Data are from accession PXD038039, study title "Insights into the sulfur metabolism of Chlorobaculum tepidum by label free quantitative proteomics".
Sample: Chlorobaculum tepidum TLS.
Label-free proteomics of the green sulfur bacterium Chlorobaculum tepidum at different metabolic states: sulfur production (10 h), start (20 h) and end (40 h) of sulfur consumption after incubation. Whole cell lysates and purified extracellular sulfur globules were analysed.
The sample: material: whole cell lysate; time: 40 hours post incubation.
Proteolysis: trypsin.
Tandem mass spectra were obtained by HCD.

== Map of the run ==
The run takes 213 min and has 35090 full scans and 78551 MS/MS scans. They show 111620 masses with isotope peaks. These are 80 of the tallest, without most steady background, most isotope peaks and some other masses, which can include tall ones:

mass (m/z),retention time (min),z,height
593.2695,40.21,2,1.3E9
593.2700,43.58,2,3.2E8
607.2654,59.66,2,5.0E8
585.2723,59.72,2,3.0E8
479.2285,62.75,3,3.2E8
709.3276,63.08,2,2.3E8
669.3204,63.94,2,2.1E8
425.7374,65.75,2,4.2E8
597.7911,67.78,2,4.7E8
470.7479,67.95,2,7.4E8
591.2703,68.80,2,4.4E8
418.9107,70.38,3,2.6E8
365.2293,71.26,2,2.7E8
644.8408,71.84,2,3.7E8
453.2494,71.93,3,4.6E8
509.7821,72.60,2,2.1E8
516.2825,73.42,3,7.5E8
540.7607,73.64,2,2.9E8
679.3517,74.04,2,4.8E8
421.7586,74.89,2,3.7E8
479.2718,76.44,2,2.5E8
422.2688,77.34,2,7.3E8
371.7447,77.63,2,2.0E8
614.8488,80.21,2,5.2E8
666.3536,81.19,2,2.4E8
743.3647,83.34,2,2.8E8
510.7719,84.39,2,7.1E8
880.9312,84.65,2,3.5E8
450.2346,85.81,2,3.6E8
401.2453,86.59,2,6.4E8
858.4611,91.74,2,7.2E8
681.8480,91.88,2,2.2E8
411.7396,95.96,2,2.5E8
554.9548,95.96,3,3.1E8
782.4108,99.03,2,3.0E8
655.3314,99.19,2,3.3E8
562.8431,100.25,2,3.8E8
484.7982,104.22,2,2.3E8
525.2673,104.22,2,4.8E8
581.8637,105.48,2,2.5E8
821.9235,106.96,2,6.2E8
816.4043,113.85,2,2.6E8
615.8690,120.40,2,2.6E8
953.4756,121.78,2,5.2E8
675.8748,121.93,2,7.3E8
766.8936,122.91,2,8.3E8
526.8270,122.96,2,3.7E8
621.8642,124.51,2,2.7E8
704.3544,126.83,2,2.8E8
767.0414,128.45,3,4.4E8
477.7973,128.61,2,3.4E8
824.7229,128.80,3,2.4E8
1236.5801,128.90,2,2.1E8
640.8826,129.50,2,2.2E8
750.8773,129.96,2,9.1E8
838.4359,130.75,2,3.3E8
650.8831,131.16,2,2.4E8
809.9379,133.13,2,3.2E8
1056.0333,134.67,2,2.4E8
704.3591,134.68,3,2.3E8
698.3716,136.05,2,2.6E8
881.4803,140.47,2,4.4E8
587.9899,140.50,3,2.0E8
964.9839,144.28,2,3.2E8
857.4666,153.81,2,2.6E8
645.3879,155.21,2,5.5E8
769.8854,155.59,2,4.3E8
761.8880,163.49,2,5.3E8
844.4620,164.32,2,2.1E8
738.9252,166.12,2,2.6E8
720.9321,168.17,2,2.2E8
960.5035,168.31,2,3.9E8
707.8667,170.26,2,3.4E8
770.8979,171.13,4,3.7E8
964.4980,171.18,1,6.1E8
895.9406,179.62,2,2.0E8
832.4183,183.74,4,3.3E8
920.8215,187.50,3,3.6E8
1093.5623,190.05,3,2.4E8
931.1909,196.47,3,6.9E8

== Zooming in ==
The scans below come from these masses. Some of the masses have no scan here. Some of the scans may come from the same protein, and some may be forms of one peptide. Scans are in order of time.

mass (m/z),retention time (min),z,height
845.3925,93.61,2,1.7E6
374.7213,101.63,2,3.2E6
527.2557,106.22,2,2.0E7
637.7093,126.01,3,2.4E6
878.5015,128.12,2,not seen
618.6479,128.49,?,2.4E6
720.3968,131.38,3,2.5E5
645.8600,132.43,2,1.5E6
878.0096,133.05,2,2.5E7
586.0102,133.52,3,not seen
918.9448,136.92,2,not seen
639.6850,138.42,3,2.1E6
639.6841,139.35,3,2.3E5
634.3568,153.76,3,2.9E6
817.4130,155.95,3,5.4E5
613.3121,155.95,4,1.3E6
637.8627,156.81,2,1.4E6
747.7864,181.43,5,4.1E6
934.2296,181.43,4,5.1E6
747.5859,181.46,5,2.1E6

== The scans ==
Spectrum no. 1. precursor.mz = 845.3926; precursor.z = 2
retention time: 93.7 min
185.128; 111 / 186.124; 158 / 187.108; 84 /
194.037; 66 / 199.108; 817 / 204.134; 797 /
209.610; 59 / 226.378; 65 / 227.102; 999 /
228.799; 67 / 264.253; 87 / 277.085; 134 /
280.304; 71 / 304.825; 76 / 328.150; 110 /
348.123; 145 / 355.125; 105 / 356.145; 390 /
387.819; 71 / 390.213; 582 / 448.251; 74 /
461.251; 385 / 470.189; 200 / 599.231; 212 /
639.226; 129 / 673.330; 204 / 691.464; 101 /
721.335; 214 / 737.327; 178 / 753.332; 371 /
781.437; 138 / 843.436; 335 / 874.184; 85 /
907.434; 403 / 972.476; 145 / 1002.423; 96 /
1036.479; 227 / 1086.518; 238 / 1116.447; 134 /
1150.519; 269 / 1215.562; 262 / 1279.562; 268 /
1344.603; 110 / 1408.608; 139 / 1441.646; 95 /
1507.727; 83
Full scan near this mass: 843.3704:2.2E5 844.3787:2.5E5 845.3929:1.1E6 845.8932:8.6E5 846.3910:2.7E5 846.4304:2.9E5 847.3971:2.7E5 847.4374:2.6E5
Ion assignments:
mz,ion
204.134,y2 +GK
390.213,y3 +W
461.251,y4 +A
737.327,y6 +M[+15.9949]E
907.434,y8 +GL
1036.479,y9 +E
1150.519,y10 +N
1279.562,y11 +E
1408.608,y12 +E
753.332,y13^2 +P
185.128,b2 +IA
186.124,y2-H2O
187.108,y2-NH3
673.330,y6-CH4SO
843.436,y8-CH4SO
972.476,y9-CH4SO
1086.518,y10-CH4SO
1215.562,y11-CH4SO
1344.603,y12-CH4SO
721.335,y13-CH4SO^2
348.123,internal M[+15.9949]EA
356.145,internal PEE
470.189,internal PEEN
599.231,internal PEENE
Possible peptides:
* IAPEENEGLM[+15.9949]EAWGK | 0.99
Protein: Sulfide dehydrogenase, flavoprotein subunit, putative (CT1025, Q8KDM1)

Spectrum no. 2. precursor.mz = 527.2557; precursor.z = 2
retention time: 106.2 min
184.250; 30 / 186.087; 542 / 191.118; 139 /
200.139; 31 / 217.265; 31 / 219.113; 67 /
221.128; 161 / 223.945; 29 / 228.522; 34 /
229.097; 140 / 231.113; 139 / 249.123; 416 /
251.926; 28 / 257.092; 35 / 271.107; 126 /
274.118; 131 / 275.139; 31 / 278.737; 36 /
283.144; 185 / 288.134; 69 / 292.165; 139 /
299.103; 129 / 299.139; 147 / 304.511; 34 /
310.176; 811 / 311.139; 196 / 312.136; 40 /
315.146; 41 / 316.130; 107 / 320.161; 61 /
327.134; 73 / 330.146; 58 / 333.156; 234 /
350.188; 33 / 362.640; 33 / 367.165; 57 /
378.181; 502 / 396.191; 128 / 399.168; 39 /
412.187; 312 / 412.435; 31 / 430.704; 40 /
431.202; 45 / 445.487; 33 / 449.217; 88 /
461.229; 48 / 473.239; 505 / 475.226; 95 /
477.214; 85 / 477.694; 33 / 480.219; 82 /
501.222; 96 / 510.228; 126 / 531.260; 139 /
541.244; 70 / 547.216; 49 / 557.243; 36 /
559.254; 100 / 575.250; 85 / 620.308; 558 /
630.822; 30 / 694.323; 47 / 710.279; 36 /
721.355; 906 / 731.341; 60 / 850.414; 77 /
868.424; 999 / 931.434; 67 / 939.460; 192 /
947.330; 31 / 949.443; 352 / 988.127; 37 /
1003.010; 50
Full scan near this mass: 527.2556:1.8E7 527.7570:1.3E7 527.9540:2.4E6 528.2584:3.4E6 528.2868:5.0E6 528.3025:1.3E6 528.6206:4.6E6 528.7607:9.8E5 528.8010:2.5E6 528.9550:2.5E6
Ion assignments:
mz,ion
310.176,y2 +YK
473.239,y3 +Y
620.308,y4 +F
721.355,y5 +T
868.424,y6 +F
939.460,y7 +A
186.087,b2 +NA
333.156,b3 +F
292.165,y2-H2O
850.414,y6-H2O
461.229,y7-H2O^2
315.146,b3-H2O
316.130,b3-NH3
191.118,internal AF-CO
219.113,internal AF
221.128,internal FT-CO
231.113,internal FT-H2O
249.123,internal FT
283.144,internal FY-CO
299.139,internal YY-CO
311.139,internal FY
320.161,internal AFT
327.134,internal YY
378.181,internal FTF-H2O
396.191,internal FTF
412.187,internal TFY
559.254,internal FTFY
575.250,internal TFYY
Possible peptides:
* NAFTFYYK | 0.99
Protein: Sulfide dehydrogenase, flavoprotein subunit, putative (CT1025, Q8KDM1)

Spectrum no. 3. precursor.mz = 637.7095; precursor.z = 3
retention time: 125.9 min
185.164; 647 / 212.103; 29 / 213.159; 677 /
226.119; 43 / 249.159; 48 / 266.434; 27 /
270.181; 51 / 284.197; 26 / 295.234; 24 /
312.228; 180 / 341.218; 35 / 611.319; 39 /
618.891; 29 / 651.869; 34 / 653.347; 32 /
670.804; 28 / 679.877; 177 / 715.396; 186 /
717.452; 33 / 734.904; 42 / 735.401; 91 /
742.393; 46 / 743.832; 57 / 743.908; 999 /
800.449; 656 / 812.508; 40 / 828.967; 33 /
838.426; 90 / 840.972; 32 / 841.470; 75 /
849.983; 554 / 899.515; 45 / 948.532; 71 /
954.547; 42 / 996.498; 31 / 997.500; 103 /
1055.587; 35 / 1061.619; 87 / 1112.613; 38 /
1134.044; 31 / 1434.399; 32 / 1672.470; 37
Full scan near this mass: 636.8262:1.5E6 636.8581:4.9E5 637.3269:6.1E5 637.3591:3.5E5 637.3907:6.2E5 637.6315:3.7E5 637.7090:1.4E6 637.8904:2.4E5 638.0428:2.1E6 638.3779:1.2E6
Ion assignments:
mz,ion
679.877,y13^2
715.396,y14^2 +A
743.908,y15^2 +G
800.449,y16^2 +L
849.983,y17^2 +V
899.515,y18^2 +V
213.159,b2 +IV
312.228,b3 +V
742.393,y6-NH3
841.470,y7-NH3
954.547,y8-NH3
1055.587,y9-NH3
1112.613,y10-NH3
734.904,y15-H2O^2
735.401,y15-NH3^2
840.972,y17-H2O^2
185.164,a2
270.181,internal VLG
341.218,internal VLGA
Possible peptides:
* IVVLGAGTAGTIVSNNLRR | 0.90
Protein: Sulfide dehydrogenase, flavoprotein subunit, putative (CT1025, Q8KDM1)

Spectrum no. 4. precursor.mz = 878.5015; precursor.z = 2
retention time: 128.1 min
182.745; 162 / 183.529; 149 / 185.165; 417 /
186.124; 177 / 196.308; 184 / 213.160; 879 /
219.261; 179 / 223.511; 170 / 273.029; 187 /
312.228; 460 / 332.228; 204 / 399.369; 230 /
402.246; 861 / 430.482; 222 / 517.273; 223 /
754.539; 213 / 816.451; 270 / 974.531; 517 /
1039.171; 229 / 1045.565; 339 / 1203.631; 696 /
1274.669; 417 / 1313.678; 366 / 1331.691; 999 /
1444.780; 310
Ion assignments:
mz,ion
402.246,y3 +NLR
517.273,y4 +N[+0.9840]
816.451,y7 +IVS
974.531,y9 +GT
1045.565,y10 +A
1203.631,y12 +GT
1274.669,y13 +A
1331.691,y14 +G
1444.780,y15 +L
213.160,b2 +IV
312.228,b3 +V
1313.678,y14-H2O
185.165,a2
Possible peptides:
* IVVLGAGTAGTIVSN[+0.9840]NLR | 0.98
Protein: Sulfide dehydrogenase, flavoprotein subunit, putative (CT1025, Q8KDM1)

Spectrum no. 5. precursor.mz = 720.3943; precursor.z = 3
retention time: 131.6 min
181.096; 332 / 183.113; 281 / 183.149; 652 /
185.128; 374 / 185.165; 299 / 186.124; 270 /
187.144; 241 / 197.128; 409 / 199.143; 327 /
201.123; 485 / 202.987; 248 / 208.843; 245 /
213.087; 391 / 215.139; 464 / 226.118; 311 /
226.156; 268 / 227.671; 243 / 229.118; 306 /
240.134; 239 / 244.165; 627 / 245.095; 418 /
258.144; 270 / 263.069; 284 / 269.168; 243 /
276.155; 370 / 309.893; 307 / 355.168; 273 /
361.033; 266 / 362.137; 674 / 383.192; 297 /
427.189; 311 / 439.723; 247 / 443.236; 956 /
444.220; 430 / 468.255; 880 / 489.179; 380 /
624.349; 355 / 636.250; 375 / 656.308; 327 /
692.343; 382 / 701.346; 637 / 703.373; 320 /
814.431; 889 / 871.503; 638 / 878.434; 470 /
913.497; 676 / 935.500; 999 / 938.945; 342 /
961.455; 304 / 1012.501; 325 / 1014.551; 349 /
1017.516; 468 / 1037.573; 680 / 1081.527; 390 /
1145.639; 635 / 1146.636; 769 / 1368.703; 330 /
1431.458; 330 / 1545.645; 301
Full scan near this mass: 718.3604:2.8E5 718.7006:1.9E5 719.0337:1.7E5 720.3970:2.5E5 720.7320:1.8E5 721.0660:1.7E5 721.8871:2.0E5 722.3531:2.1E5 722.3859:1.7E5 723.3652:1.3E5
Ion assignments:
mz,ion
244.165,y2 +PK
935.500,y8
468.255,y8^2
1145.639,y10 +PL
701.346,b6
814.431,b7 +L
913.497,b8 +V
1014.551,b9 +T
226.156,y2-H2O
871.503,y8-CH4SO
226.118,b2-NH3
692.343,internal PM[+15.9949]AFTK
1146.636,y10 M+1
Possible peptides:
* NKSEIELVTPLPM[+15.9949]AFTKPK | 0.90
Protein: Sulfide dehydrogenase, flavoprotein subunit, putative (CT1025, Q8KDM1)

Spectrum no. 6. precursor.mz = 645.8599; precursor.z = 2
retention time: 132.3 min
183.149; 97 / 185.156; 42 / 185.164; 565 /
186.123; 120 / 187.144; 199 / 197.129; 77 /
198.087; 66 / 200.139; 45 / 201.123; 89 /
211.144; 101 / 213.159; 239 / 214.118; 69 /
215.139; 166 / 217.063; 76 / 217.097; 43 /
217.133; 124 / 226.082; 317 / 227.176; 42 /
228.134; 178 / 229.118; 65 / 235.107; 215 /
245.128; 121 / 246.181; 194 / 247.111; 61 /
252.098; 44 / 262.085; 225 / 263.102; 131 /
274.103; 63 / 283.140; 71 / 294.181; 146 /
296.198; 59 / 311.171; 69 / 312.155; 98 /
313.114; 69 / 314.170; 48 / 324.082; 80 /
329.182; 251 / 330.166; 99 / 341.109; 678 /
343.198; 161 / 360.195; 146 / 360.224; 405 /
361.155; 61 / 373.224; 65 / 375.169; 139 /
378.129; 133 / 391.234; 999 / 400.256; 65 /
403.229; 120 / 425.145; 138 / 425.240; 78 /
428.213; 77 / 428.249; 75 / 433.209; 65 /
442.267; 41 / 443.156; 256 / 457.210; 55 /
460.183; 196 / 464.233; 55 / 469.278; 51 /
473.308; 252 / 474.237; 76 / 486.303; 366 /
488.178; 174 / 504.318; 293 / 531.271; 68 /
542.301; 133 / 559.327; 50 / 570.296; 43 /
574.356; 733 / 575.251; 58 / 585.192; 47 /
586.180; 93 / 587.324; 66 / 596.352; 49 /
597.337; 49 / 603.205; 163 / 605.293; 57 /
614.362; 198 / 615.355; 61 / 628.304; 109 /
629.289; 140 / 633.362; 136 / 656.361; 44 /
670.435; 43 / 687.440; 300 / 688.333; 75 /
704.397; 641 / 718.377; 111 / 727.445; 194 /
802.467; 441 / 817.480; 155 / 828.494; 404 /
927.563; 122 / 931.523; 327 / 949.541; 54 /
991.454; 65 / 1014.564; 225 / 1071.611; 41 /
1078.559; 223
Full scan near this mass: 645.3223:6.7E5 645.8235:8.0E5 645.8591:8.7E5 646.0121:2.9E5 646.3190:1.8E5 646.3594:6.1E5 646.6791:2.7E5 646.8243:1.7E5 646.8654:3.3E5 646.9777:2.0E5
Ion assignments:
mz,ion
294.181,y2 +FK
391.234,y3 +P
504.318,y4 +L
633.362,y5 +E
704.397,y6 +A
817.480,y7 +I
931.523,y8 +N
1078.559,y9 +M[+15.9949]
213.159,b2 +LV
360.195,b3 +M[+15.9949]
474.237,b4 +N
587.324,b5 +I
373.224,y3-H2O
486.303,y4-H2O
615.355,y5-H2O
1014.564,y9-CH4SO
531.271,y9-NH3^2
296.198,b3-CH4SO
457.210,b4-NH3
570.296,b5-NH3
185.164,a2
559.327,a5
314.170,internal IAE
361.155,internal VM[+15.9949]N
375.169,internal M[+15.9949]NI
428.213,internal NIAE
Possible peptides:
* LVM[+15.9949]NIAELPFK | 0.99
Protein: Sulfide dehydrogenase, flavoprotein subunit, putative (CT1025, Q8KDM1)

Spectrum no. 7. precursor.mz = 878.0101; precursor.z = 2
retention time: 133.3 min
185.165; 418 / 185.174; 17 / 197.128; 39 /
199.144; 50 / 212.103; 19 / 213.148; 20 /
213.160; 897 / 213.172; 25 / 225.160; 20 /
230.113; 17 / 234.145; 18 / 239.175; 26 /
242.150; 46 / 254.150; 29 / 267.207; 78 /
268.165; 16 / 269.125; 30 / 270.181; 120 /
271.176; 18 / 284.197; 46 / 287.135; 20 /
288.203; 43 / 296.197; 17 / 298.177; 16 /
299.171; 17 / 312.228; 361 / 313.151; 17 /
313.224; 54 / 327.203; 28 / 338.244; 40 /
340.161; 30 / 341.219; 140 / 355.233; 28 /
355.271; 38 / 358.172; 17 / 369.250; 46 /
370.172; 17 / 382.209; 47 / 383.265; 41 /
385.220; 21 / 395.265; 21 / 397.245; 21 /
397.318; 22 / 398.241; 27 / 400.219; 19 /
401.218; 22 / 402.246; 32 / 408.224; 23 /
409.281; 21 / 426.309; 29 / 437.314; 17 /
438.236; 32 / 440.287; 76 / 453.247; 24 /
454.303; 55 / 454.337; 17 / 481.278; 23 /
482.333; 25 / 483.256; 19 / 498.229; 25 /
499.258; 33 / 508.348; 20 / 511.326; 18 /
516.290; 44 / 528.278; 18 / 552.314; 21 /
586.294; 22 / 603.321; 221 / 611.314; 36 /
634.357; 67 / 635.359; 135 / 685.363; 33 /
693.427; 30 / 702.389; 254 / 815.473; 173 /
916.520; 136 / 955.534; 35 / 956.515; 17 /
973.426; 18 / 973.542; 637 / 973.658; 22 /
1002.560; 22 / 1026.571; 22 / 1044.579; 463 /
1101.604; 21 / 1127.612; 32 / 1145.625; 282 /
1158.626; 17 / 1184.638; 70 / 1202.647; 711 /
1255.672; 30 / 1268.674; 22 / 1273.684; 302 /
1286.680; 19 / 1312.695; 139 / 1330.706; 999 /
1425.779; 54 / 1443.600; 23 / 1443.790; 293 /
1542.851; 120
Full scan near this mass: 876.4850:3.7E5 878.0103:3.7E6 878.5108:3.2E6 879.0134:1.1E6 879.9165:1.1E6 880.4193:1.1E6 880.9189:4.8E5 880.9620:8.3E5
Against scan 4, this peptide measures about 0.98 Da lighter. Recurring here: scan 4's b2, b3 and y3. Moved by the same mass: that scan's y4 to 516.290, y7 to 815.473, y9 to 973.542, y10 to 1044.579, y12 to 1202.647.
Ion assignments:
mz,ion
288.203,y2 +LR
402.246,y3 +N
516.290,y4 +N
603.321,y5 +S
702.389,y6 +V
815.473,y7 +I
916.520,y8 +T
973.542,y9 +G
1044.579,y10 +A
1145.625,y11 +T
1202.647,y12 +G
1273.684,y13 +A
1330.706,y14 +G
1443.790,y15 +L
1542.851,y16 +V
213.160,b2 +IV
312.228,b3 +V
482.333,b5 +LG
271.176,y2-NH3
385.220,y3-NH3
499.258,y4-NH3
586.294,y5-NH3
685.363,y6-NH3
955.534,y9-H2O
956.515,y9-NH3
1026.571,y10-H2O
1127.612,y11-H2O
1184.638,y12-H2O
1255.672,y13-H2O
1312.695,y14-H2O
1425.779,y15-H2O
693.427,b8-H2O
185.165,a2
454.337,a5
199.144,internal VV
212.103,internal AGT-H2O
230.113,internal AGT
242.150,internal LGA
270.181,internal VLG
287.135,internal GAGT
299.171,internal LGAG
341.219,internal VLGA
369.250,internal VVLG
Possible peptides:
* IVVLGAGTAGTIVSNNLR | 0.99
Protein: Sulfide dehydrogenase, flavoprotein subunit, putative (CT1025, Q8KDM1)

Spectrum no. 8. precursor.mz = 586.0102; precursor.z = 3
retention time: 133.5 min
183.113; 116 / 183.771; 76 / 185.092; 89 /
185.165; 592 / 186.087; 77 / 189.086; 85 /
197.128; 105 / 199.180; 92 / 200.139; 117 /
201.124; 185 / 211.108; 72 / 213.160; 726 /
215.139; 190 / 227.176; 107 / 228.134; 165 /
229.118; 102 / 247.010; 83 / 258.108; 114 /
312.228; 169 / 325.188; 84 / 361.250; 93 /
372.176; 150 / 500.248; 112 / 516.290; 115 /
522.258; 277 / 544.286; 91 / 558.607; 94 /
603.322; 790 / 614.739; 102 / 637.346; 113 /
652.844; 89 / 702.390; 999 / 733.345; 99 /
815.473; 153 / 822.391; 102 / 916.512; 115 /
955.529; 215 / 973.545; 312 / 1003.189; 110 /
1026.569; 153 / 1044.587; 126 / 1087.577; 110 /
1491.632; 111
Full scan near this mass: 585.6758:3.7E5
Ion assignments:
mz,ion
516.290,y4
603.322,y5 +S
702.390,y6 +V
815.473,y7 +I
973.545,y9 +GT
1044.587,y10 +A
637.346,y13^2 +AGT
213.160,b2 +IV
312.228,b3 +V
955.529,y9-H2O
1026.569,y10-H2O
185.165,a2
186.087,internal GAG
197.128,internal TI-H2O
200.139,internal NL-CO
215.139,internal TI
228.134,internal NL
Possible peptides:
* IVVLGAGTAGTIVSNNLR as its M+1 isotope | 0.99
Protein: Sulfide dehydrogenase, flavoprotein subunit, putative (CT1025, Q8KDM1)

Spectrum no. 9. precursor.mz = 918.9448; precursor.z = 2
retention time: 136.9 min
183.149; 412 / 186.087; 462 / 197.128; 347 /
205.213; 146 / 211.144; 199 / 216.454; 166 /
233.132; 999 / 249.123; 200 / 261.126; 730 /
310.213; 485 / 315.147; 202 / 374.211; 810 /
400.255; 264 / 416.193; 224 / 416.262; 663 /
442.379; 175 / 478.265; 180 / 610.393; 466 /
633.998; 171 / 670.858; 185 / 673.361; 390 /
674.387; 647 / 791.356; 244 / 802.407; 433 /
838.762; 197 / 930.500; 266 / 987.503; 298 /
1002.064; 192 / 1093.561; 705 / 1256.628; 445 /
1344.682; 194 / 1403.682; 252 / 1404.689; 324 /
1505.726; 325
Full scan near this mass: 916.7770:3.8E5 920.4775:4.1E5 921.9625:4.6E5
Relative to scan 2, this peptide measures about 783.38 Da heavier. Recurring here: that scan's b2. Shifted by that mass: scan 2's y2 to 1093.561 (y9 here), y3 to 1256.628 (y10 here), y4 to 1403.682 (y11 here).
Ion assignments:
mz,ion
416.262,y3 +QLR
673.361,y6 +AAD
802.407,y7 +E
930.500,y8 +K
1093.561,y9 +Y
1256.628,y10 +Y
1403.682,y11 +F
186.087,b2 +NA
315.147,b3-H2O
416.193,b4-H2O
1404.689,y11 M+1
Possible peptides:
* NAFTFYYKEAADQLR | 0.90
Protein: Sulfide dehydrogenase, flavoprotein subunit, putative (CT1025, Q8KDM1)

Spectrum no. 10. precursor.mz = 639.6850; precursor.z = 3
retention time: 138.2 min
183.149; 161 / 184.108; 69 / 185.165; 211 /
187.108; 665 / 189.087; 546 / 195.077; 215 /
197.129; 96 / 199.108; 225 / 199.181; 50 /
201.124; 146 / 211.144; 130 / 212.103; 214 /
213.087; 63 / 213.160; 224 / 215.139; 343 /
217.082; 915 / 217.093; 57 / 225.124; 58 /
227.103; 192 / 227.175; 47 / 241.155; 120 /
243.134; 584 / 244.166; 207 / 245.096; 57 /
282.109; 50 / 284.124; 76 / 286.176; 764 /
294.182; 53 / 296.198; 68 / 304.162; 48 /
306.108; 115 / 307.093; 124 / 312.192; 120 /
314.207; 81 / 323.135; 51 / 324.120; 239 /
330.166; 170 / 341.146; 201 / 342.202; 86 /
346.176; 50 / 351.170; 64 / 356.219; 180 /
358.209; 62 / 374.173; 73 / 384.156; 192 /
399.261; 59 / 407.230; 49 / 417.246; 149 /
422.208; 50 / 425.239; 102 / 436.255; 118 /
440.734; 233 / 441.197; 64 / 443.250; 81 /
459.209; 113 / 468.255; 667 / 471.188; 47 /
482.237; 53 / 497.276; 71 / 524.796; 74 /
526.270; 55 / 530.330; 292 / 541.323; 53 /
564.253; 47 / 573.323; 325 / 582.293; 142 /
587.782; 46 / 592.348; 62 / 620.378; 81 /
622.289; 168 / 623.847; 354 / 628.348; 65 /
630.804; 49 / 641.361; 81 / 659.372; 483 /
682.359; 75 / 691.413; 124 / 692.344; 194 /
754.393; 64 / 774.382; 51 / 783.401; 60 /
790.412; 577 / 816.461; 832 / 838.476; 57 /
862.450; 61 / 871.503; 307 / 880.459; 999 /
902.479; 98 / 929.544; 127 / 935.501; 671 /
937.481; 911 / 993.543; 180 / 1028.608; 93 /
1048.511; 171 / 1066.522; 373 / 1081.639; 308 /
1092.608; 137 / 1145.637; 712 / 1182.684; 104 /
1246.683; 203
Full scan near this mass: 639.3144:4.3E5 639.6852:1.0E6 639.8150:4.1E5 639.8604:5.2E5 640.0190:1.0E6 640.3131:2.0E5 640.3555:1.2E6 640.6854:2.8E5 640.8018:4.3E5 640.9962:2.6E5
Compared with scan 5, this peptide measures about 242.13 Da lighter. Shared peaks include scan 5's y2, y8, y8^2 and y10. Moved by the same mass: that scan's b6 to 459.209 (b4 here).
Ion assignments:
mz,ion
244.166,y2 +PK
620.378,y5 +FTK
691.413,y6 +A
935.501,y8 +PM[+15.9949]
468.255,y8^2
524.796,y9^2 +L
1145.637,y10 +P
573.323,y10^2
1246.683,y11 +T
623.847,y11^2
217.082,b2 +SE
330.166,b3 +I
459.209,b4 +E
871.503,y8-CH4SO
436.255,y8-CH4SO^2
1081.639,y10-CH4SO
541.323,y10-CH4SO^2
1182.684,y11-CH4SO
441.197,b4-H2O
754.393,b7-H2O
189.087,a2
294.182,internal TPL-H2O
296.198,internal LVT-H2O
312.192,internal TPL
314.207,internal LVT
342.202,internal ELV
356.219,internal IEL
443.250,internal ELVT
526.270,internal PLPM[+15.9949]A
564.253,internal PM[+15.9949]AFT
692.344,internal PM[+15.9949]AFTK
Possible peptides:
* SEIELVTPLPM[+15.9949]AFTKPK | 0.99
Protein: Sulfide dehydrogenase, flavoprotein subunit, putative (CT1025, Q8KDM1)
Likely also present: SVVLPTFLAGM[+15.9949]K/2 at m/z 639.86, with b2 187.108, b3 286.176, y3 351.170, b4 399.261, y4 422.208, y6 682.359, y7 783.401, y8 880.459, y9 993.543, y10 1092.608

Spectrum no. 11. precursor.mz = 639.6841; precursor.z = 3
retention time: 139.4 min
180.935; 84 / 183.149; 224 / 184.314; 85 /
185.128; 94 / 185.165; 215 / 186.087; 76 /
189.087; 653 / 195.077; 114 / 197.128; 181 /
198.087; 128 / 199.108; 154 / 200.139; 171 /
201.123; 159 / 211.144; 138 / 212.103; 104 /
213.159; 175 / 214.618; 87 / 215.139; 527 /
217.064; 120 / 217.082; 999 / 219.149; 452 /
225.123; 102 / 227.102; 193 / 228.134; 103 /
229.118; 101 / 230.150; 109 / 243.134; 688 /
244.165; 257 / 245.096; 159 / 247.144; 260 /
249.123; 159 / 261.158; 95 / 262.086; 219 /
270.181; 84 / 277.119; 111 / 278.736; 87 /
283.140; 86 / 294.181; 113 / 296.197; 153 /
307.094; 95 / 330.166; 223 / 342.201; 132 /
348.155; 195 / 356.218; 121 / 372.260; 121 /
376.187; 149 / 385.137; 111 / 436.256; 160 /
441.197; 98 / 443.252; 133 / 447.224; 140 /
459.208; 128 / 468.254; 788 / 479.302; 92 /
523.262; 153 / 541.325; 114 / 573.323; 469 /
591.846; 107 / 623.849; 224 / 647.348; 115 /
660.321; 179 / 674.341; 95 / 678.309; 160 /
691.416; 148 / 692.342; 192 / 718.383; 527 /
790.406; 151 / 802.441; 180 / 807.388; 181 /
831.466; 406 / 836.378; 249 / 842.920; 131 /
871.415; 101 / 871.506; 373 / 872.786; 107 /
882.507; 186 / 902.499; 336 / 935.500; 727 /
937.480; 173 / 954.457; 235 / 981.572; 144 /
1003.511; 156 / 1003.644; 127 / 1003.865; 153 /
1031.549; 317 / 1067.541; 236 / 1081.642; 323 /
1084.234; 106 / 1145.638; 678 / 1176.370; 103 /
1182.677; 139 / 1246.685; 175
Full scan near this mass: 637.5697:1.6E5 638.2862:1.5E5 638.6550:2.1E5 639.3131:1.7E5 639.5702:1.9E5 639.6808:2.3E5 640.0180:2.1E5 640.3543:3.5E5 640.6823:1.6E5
Same precursor as scan 10. Recurring here: scan 10's y2, y6, y8, y8^2, y10, y10^2, y11 and y11^2.
Ion assignments:
mz,ion
244.165,y2 +PK
372.260,y3 +K
691.416,y6 +AFT
935.500,y8 +PM[+15.9949]
468.254,y8^2
1145.638,y10 +PL
573.323,y10^2
1246.685,y11 +T
623.849,y11^2
217.082,b2 +SE
330.166,b3 +I
459.208,b4 +E
871.506,y8-CH4SO
436.256,y8-CH4SO^2
1081.642,y10-CH4SO
541.325,y10-CH4SO^2
591.846,y11-CH4SO^2
441.197,b4-H2O
189.087,a2
342.201,internal ELV
356.218,internal IEL
443.252,internal ELVT
692.342,internal PM[+15.9949]AFTK
Possible peptides:
* SEIELVTPLPM[+15.9949]AFTKPK | 0.99
Protein: Sulfide dehydrogenase, flavoprotein subunit, putative (CT1025, Q8KDM1)

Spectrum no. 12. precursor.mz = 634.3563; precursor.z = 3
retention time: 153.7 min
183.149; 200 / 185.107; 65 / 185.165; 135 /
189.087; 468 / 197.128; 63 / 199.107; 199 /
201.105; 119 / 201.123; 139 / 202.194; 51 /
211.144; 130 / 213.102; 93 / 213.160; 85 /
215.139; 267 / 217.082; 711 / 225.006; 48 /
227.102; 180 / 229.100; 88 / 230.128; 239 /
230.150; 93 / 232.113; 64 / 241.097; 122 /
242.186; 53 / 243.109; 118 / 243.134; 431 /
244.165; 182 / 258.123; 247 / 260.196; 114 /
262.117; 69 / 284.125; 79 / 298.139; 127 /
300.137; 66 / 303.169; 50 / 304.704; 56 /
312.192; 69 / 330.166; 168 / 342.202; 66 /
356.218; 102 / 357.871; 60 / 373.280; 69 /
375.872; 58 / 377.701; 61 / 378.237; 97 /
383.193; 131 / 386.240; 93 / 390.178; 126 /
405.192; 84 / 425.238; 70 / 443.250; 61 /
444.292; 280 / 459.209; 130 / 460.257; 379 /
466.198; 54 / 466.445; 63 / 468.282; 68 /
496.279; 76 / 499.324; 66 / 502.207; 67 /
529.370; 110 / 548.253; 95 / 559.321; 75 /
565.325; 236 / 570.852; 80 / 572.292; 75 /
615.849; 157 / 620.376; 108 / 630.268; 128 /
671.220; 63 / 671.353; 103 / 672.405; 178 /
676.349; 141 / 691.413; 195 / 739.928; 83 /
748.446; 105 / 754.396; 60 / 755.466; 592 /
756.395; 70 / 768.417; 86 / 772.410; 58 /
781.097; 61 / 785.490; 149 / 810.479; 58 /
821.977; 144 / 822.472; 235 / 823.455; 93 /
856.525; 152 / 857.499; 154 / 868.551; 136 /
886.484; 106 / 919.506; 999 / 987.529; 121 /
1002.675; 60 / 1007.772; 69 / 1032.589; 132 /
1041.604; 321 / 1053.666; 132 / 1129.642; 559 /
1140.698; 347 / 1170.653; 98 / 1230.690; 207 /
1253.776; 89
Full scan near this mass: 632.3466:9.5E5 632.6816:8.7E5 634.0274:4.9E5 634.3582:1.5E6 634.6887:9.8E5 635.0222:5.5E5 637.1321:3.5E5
Against scan 11, this peptide measures about 15.98 Da lighter. The peaks in common include that scan's b2, b3, b4, y2 and y6. Shifted by that mass, divided by the ion's charge: that scan's y8 to 919.506, y8^2 to 460.257, y10 to 1129.642, y10^2 to 565.325, y11 to 1230.690.
Ion assignments:
mz,ion
244.165,y2 +PK
620.376,y5 +FTK
691.413,y6 +A
919.506,y8 +PM
460.257,y8^2
1032.589,y9 +L
1129.642,y10 +P
565.325,y10^2
1230.690,y11 +T
615.849,y11^2
217.082,b2 +SE
330.166,b3 +I
459.209,b4 +E
572.292,b5 +L
772.410,b7 +VT
754.396,b7-H2O
189.087,a2
300.137,internal PMA
312.192,internal TPL
342.202,internal ELV
356.218,internal IEL
443.250,internal ELVT
548.253,internal PMAFT
676.349,internal PMAFTK
Possible peptides:
* SEIELVTPLPMAFTKPK | 0.99
Protein: Sulfide dehydrogenase, flavoprotein subunit, putative (CT1025, Q8KDM1)
Likely also present: WAFNQISGKLPEGVILK/3 at m/z 634.03, with b2 258.123, y2 260.196, y3 373.280, b3 405.192, y5 529.370, y7 755.466, y8 868.551, y10 1053.666, y11 1140.698, y12 1253.776

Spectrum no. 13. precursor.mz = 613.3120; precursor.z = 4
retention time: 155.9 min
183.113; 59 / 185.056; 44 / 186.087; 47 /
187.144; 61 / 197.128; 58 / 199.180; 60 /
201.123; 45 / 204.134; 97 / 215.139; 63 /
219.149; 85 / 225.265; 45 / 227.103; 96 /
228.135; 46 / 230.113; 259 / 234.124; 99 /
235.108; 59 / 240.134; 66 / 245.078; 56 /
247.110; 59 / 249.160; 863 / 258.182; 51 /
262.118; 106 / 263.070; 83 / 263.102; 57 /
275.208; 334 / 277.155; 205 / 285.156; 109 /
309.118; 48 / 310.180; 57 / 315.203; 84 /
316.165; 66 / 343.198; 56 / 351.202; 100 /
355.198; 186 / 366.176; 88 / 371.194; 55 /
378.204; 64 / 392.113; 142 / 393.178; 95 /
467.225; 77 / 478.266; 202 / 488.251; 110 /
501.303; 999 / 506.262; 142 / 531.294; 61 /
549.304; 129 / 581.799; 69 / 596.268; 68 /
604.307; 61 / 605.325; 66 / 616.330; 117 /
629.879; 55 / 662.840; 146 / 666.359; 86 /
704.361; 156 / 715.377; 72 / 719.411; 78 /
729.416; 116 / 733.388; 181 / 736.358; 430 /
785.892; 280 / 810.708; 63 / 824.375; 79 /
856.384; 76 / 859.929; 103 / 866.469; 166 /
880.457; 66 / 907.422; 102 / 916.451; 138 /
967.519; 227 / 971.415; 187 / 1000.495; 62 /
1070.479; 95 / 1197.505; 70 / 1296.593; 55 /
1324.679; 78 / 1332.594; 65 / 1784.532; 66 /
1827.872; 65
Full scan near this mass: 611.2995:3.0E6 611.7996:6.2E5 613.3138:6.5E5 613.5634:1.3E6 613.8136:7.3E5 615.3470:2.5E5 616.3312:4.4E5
Ion assignments:
mz,ion
275.208,y2 +KK
501.303,y4 +PE
616.330,y5 +D
729.416,y6 +I
866.469,y7 +H
967.519,y8 +T
605.325,y10^2 +EI
1324.679,y11 +D
662.840,y11^2
736.358,y12^2 +M[+15.9949]
785.892,y13^2 +V
916.451,y15^2 +NF
277.155,b2 +YI
378.204,b3 +T
506.262,b5 +AG
733.388,b7 +IN
880.457,b8 +F
258.182,y2-NH3
704.361,y12-CH4SO^2
488.251,b5-H2O
715.377,b7-H2O
249.160,a2
478.266,a5
187.144,internal IT-CO
197.128,internal IT-H2O
215.139,internal IT
227.103,internal PE
228.135,internal IN
230.113,internal TAG
234.124,internal NF-CO
245.078,internal DE
247.110,internal VM[+15.9949]
262.118,internal NF
263.070,internal M[+15.9949]D
285.156,internal GIN
343.198,internal ITAG
355.198,internal PEK
366.176,internal HID
392.113,internal M[+15.9949]DE
467.225,internal THID
Possible peptides:
* YITAGINFVM[+15.9949]DEITHIDPEKK | 0.99
Protein: Sulfide dehydrogenase, flavoprotein subunit, putative (CT1025, Q8KDM1)

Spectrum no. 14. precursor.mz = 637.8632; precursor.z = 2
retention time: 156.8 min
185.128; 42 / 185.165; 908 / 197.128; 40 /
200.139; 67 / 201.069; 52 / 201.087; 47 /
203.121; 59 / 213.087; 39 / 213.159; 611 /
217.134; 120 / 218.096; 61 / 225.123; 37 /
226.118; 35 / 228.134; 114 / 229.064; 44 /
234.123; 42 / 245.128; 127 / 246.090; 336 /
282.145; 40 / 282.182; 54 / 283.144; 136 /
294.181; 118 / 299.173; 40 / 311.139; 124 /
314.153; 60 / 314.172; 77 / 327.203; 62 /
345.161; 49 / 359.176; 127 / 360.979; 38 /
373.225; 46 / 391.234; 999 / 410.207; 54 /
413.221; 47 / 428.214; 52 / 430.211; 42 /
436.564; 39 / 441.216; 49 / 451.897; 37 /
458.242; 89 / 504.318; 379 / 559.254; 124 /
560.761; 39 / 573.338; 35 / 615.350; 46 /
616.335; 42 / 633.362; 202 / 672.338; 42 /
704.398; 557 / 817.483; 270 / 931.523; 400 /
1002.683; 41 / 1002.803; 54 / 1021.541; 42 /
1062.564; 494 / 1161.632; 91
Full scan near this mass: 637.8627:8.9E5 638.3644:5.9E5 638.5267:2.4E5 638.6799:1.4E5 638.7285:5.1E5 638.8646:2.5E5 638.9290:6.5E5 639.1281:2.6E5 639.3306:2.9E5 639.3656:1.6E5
Against scan 6, the neutral mass is about 15.99 Da lighter. The peaks in common include scan 6's b2, y2, y3, y4, y5, y6, y7 and y8. Moved by the same mass: scan 6's b4 to 458.242, y9 to 1062.564.
Ion assignments:
mz,ion
294.181,y2 +FK
391.234,y3 +P
504.318,y4 +L
633.362,y5 +E
704.398,y6 +A
817.483,y7 +I
931.523,y8 +N
1062.564,y9 +M
1161.632,y10 +V
213.159,b2 +LV
458.242,b4 +MN
373.225,y3-H2O
615.350,y5-H2O
616.335,y5-NH3
441.216,b4-NH3
185.165,a2
185.128,internal IA
200.139,internal NI-CO
201.087,internal AE
217.134,internal PF-CO
218.096,internal MN-CO
228.134,internal NI
245.128,internal PF
246.090,internal MN
299.173,internal NIA
314.172,internal IAE
345.161,internal VMN
359.176,internal MNI
428.214,internal NIAE
430.211,internal MNIA
Possible peptides:
* LVMNIAELPFK | 0.99
Protein: Sulfide dehydrogenase, flavoprotein subunit, putative (CT1025, Q8KDM1)

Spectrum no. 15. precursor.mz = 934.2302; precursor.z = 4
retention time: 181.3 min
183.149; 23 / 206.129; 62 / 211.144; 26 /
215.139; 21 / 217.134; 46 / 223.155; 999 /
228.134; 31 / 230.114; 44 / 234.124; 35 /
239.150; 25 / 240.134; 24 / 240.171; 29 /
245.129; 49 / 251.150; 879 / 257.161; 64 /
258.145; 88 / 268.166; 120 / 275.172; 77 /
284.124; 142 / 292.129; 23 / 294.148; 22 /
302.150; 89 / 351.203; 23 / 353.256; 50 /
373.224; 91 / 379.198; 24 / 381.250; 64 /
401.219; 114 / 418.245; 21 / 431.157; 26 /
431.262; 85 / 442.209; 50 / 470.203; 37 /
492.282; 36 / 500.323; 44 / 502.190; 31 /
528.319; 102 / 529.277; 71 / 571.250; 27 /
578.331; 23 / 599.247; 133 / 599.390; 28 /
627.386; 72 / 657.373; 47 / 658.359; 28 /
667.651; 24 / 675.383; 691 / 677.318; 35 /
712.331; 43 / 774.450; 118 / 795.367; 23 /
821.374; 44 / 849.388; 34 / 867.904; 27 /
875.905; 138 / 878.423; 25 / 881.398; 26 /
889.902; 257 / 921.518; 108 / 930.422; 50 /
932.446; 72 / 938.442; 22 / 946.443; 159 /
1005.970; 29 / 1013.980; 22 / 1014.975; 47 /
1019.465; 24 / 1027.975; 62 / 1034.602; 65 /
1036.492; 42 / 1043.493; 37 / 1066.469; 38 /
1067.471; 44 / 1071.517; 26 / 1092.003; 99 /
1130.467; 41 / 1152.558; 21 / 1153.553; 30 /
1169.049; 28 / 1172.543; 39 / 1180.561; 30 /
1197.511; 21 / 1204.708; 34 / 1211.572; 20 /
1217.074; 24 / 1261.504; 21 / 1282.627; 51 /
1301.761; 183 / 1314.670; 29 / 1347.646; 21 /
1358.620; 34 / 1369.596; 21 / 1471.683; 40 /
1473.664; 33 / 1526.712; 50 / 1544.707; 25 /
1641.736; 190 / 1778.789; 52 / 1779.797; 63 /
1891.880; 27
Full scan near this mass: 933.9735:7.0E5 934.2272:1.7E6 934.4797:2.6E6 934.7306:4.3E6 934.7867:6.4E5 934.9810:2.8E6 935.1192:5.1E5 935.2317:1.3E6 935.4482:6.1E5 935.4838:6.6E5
Ion assignments:
mz,ion
275.172,y2 +QK
431.262,y4 +GV
578.331,y5 +F
675.383,y6 +P
774.450,y7 +V
921.518,y8 +F
1034.602,y9 +L
1204.708,y11 +GL
1301.761,y12 +P
251.150,b2 +HL
849.388,b7
1891.880,b16
946.443,b16^2
1014.975,b17^2 +H
1071.517,b18^2 +I
1217.074,b20^2 +YQ
257.161,y2-H2O
258.145,y2-NH3
658.359,y6-NH3
1005.970,b17-H2O^2
223.155,a2
183.149,internal LP-CO
211.144,internal LP
215.139,internal IT
217.134,internal PF-CO
228.134,internal VQ
245.129,internal PF
268.166,internal PGL
284.124,internal PAD
292.129,internal YQ
302.150,internal PFG
381.250,internal PGLL
401.219,internal VPFG
431.157,internal DWE
470.203,internal PADW
502.190,internal ADWE
528.319,internal PGLLF
529.277,internal PFGVQ
599.247,internal PADWE
627.386,internal PGLLFV
712.331,internal PADWEI
Possible peptides:
* HLPADWEITVIDRDDDHIYQPGLLFVPFGVQK | 0.90
Protein: Sulfide dehydrogenase, flavoprotein subunit, putative (CT1025, Q8KDM1)

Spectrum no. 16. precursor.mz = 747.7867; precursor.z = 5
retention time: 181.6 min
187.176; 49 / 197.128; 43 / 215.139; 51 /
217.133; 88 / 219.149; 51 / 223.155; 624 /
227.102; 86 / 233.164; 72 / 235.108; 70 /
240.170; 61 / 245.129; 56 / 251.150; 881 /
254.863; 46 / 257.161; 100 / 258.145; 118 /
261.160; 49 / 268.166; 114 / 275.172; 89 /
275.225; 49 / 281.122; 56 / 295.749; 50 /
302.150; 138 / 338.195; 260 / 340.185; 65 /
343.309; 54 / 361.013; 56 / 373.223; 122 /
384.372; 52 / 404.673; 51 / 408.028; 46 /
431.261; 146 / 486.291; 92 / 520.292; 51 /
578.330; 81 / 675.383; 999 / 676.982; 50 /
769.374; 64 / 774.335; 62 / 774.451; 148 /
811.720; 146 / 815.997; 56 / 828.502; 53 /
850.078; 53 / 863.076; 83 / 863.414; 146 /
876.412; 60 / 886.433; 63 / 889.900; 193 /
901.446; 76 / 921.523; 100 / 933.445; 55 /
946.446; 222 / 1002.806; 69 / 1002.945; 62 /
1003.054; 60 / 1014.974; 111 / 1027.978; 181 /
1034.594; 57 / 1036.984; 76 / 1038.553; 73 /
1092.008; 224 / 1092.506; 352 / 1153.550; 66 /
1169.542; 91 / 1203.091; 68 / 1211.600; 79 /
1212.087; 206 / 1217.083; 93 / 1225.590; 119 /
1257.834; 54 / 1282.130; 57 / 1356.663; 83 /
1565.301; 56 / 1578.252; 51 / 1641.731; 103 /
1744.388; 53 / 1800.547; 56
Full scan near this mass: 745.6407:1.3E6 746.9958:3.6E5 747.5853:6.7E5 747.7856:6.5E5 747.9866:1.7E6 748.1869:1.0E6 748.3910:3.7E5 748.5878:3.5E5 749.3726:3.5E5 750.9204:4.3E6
Ion assignments:
mz,ion
275.172,y2 +QK
431.261,y4 +GV
578.330,y5 +F
675.383,y6 +P
338.195,y6^2
774.451,y7 +V
921.523,y8 +F
251.150,b2 +HL
946.446,b16^2
1014.974,b17^2 +H
676.982,b17^3
1217.083,b20^2 +IYQ
811.720,b20^3
863.076,b22^3 +PG
257.161,y2-H2O
258.145,y2-NH3
223.155,a2
197.128,internal VP
215.139,internal IT
217.133,internal PF-CO
233.164,internal LF-CO
245.129,internal PF
261.160,internal LF
268.166,internal PGL
302.150,internal PFG
863.414,b22^3 M+1
Possible peptides:
* HLPADWEITVIDRDDDHIYQPGLLFVPFGVQK as its M+1 isotope | 0.90
Protein: Sulfide dehydrogenase, flavoprotein subunit, putative (CT1025, Q8KDM1)

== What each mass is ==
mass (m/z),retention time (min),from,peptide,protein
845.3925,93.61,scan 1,IAPEENEGLM[+15.9949]EAWGK,"Sulfide dehydrogenase, flavoprotein subunit, putative (Q8KDM1)"
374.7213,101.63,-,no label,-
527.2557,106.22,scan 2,NAFTFYYK,"Sulfide dehydrogenase, flavoprotein subunit, putative (Q8KDM1)"
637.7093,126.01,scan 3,IVVLGAGTAGTIVSNNLRR,"Sulfide dehydrogenase, flavoprotein subunit, putative (Q8KDM1)"
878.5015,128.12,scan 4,IVVLGAGTAGTIVSN[+0.9840]NLR,"Sulfide dehydrogenase, flavoprotein subunit, putative (Q8KDM1)"
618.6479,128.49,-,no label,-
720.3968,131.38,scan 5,NKSEIELVTPLPM[+15.9949]AFTKPK,"Sulfide dehydrogenase, flavoprotein subunit, putative (Q8KDM1)"
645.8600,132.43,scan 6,LVM[+15.9949]NIAELPFK,"Sulfide dehydrogenase, flavoprotein subunit, putative (Q8KDM1)"
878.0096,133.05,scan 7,IVVLGAGTAGTIVSNNLR,"Sulfide dehydrogenase, flavoprotein subunit, putative (Q8KDM1)"
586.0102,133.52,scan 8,IVVLGAGTAGTIVSNNLR as its M+1 isotope,"Sulfide dehydrogenase, flavoprotein subunit, putative (Q8KDM1)"
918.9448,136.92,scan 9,NAFTFYYKEAADQLR,"Sulfide dehydrogenase, flavoprotein subunit, putative (Q8KDM1)"
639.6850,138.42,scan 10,SEIELVTPLPM[+15.9949]AFTKPK,"Sulfide dehydrogenase, flavoprotein subunit, putative (Q8KDM1)"
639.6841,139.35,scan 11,SEIELVTPLPM[+15.9949]AFTKPK,"Sulfide dehydrogenase, flavoprotein subunit, putative (Q8KDM1)"
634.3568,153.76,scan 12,SEIELVTPLPMAFTKPK,"Sulfide dehydrogenase, flavoprotein subunit, putative (Q8KDM1)"
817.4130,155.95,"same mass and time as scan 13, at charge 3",YITAGINFVM[+15.9949]DEITHIDPEKK,"Sulfide dehydrogenase, flavoprotein subunit, putative (Q8KDM1)"
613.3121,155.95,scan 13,YITAGINFVM[+15.9949]DEITHIDPEKK,"Sulfide dehydrogenase, flavoprotein subunit, putative (Q8KDM1)"
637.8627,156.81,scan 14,LVMNIAELPFK,"Sulfide dehydrogenase, flavoprotein subunit, putative (Q8KDM1)"
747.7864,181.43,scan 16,HLPADWEITVIDRDDDHIYQPGLLFVPFGVQK as its M+1 isotope,"Sulfide dehydrogenase, flavoprotein subunit, putative (Q8KDM1)"
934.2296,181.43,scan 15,HLPADWEITVIDRDDDHIYQPGLLFVPFGVQK,"Sulfide dehydrogenase, flavoprotein subunit, putative (Q8KDM1)"
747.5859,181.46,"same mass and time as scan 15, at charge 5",HLPADWEITVIDRDDDHIYQPGLLFVPFGVQK,"Sulfide dehydrogenase, flavoprotein subunit, putative (Q8KDM1)"

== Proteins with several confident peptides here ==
- Scans 1, 2, 3, 4, 5, 6, 7, 8, 9, 10, 11, 12, 13, 14, 15 and 16: 10 peptides of Sulfide dehydrogenase, flavoprotein subunit, putative (CT1025, Q8KDM1). These scans cover residues 5-55, 66-86, 108-137, 148-158 and 181-199 of its 408 residues.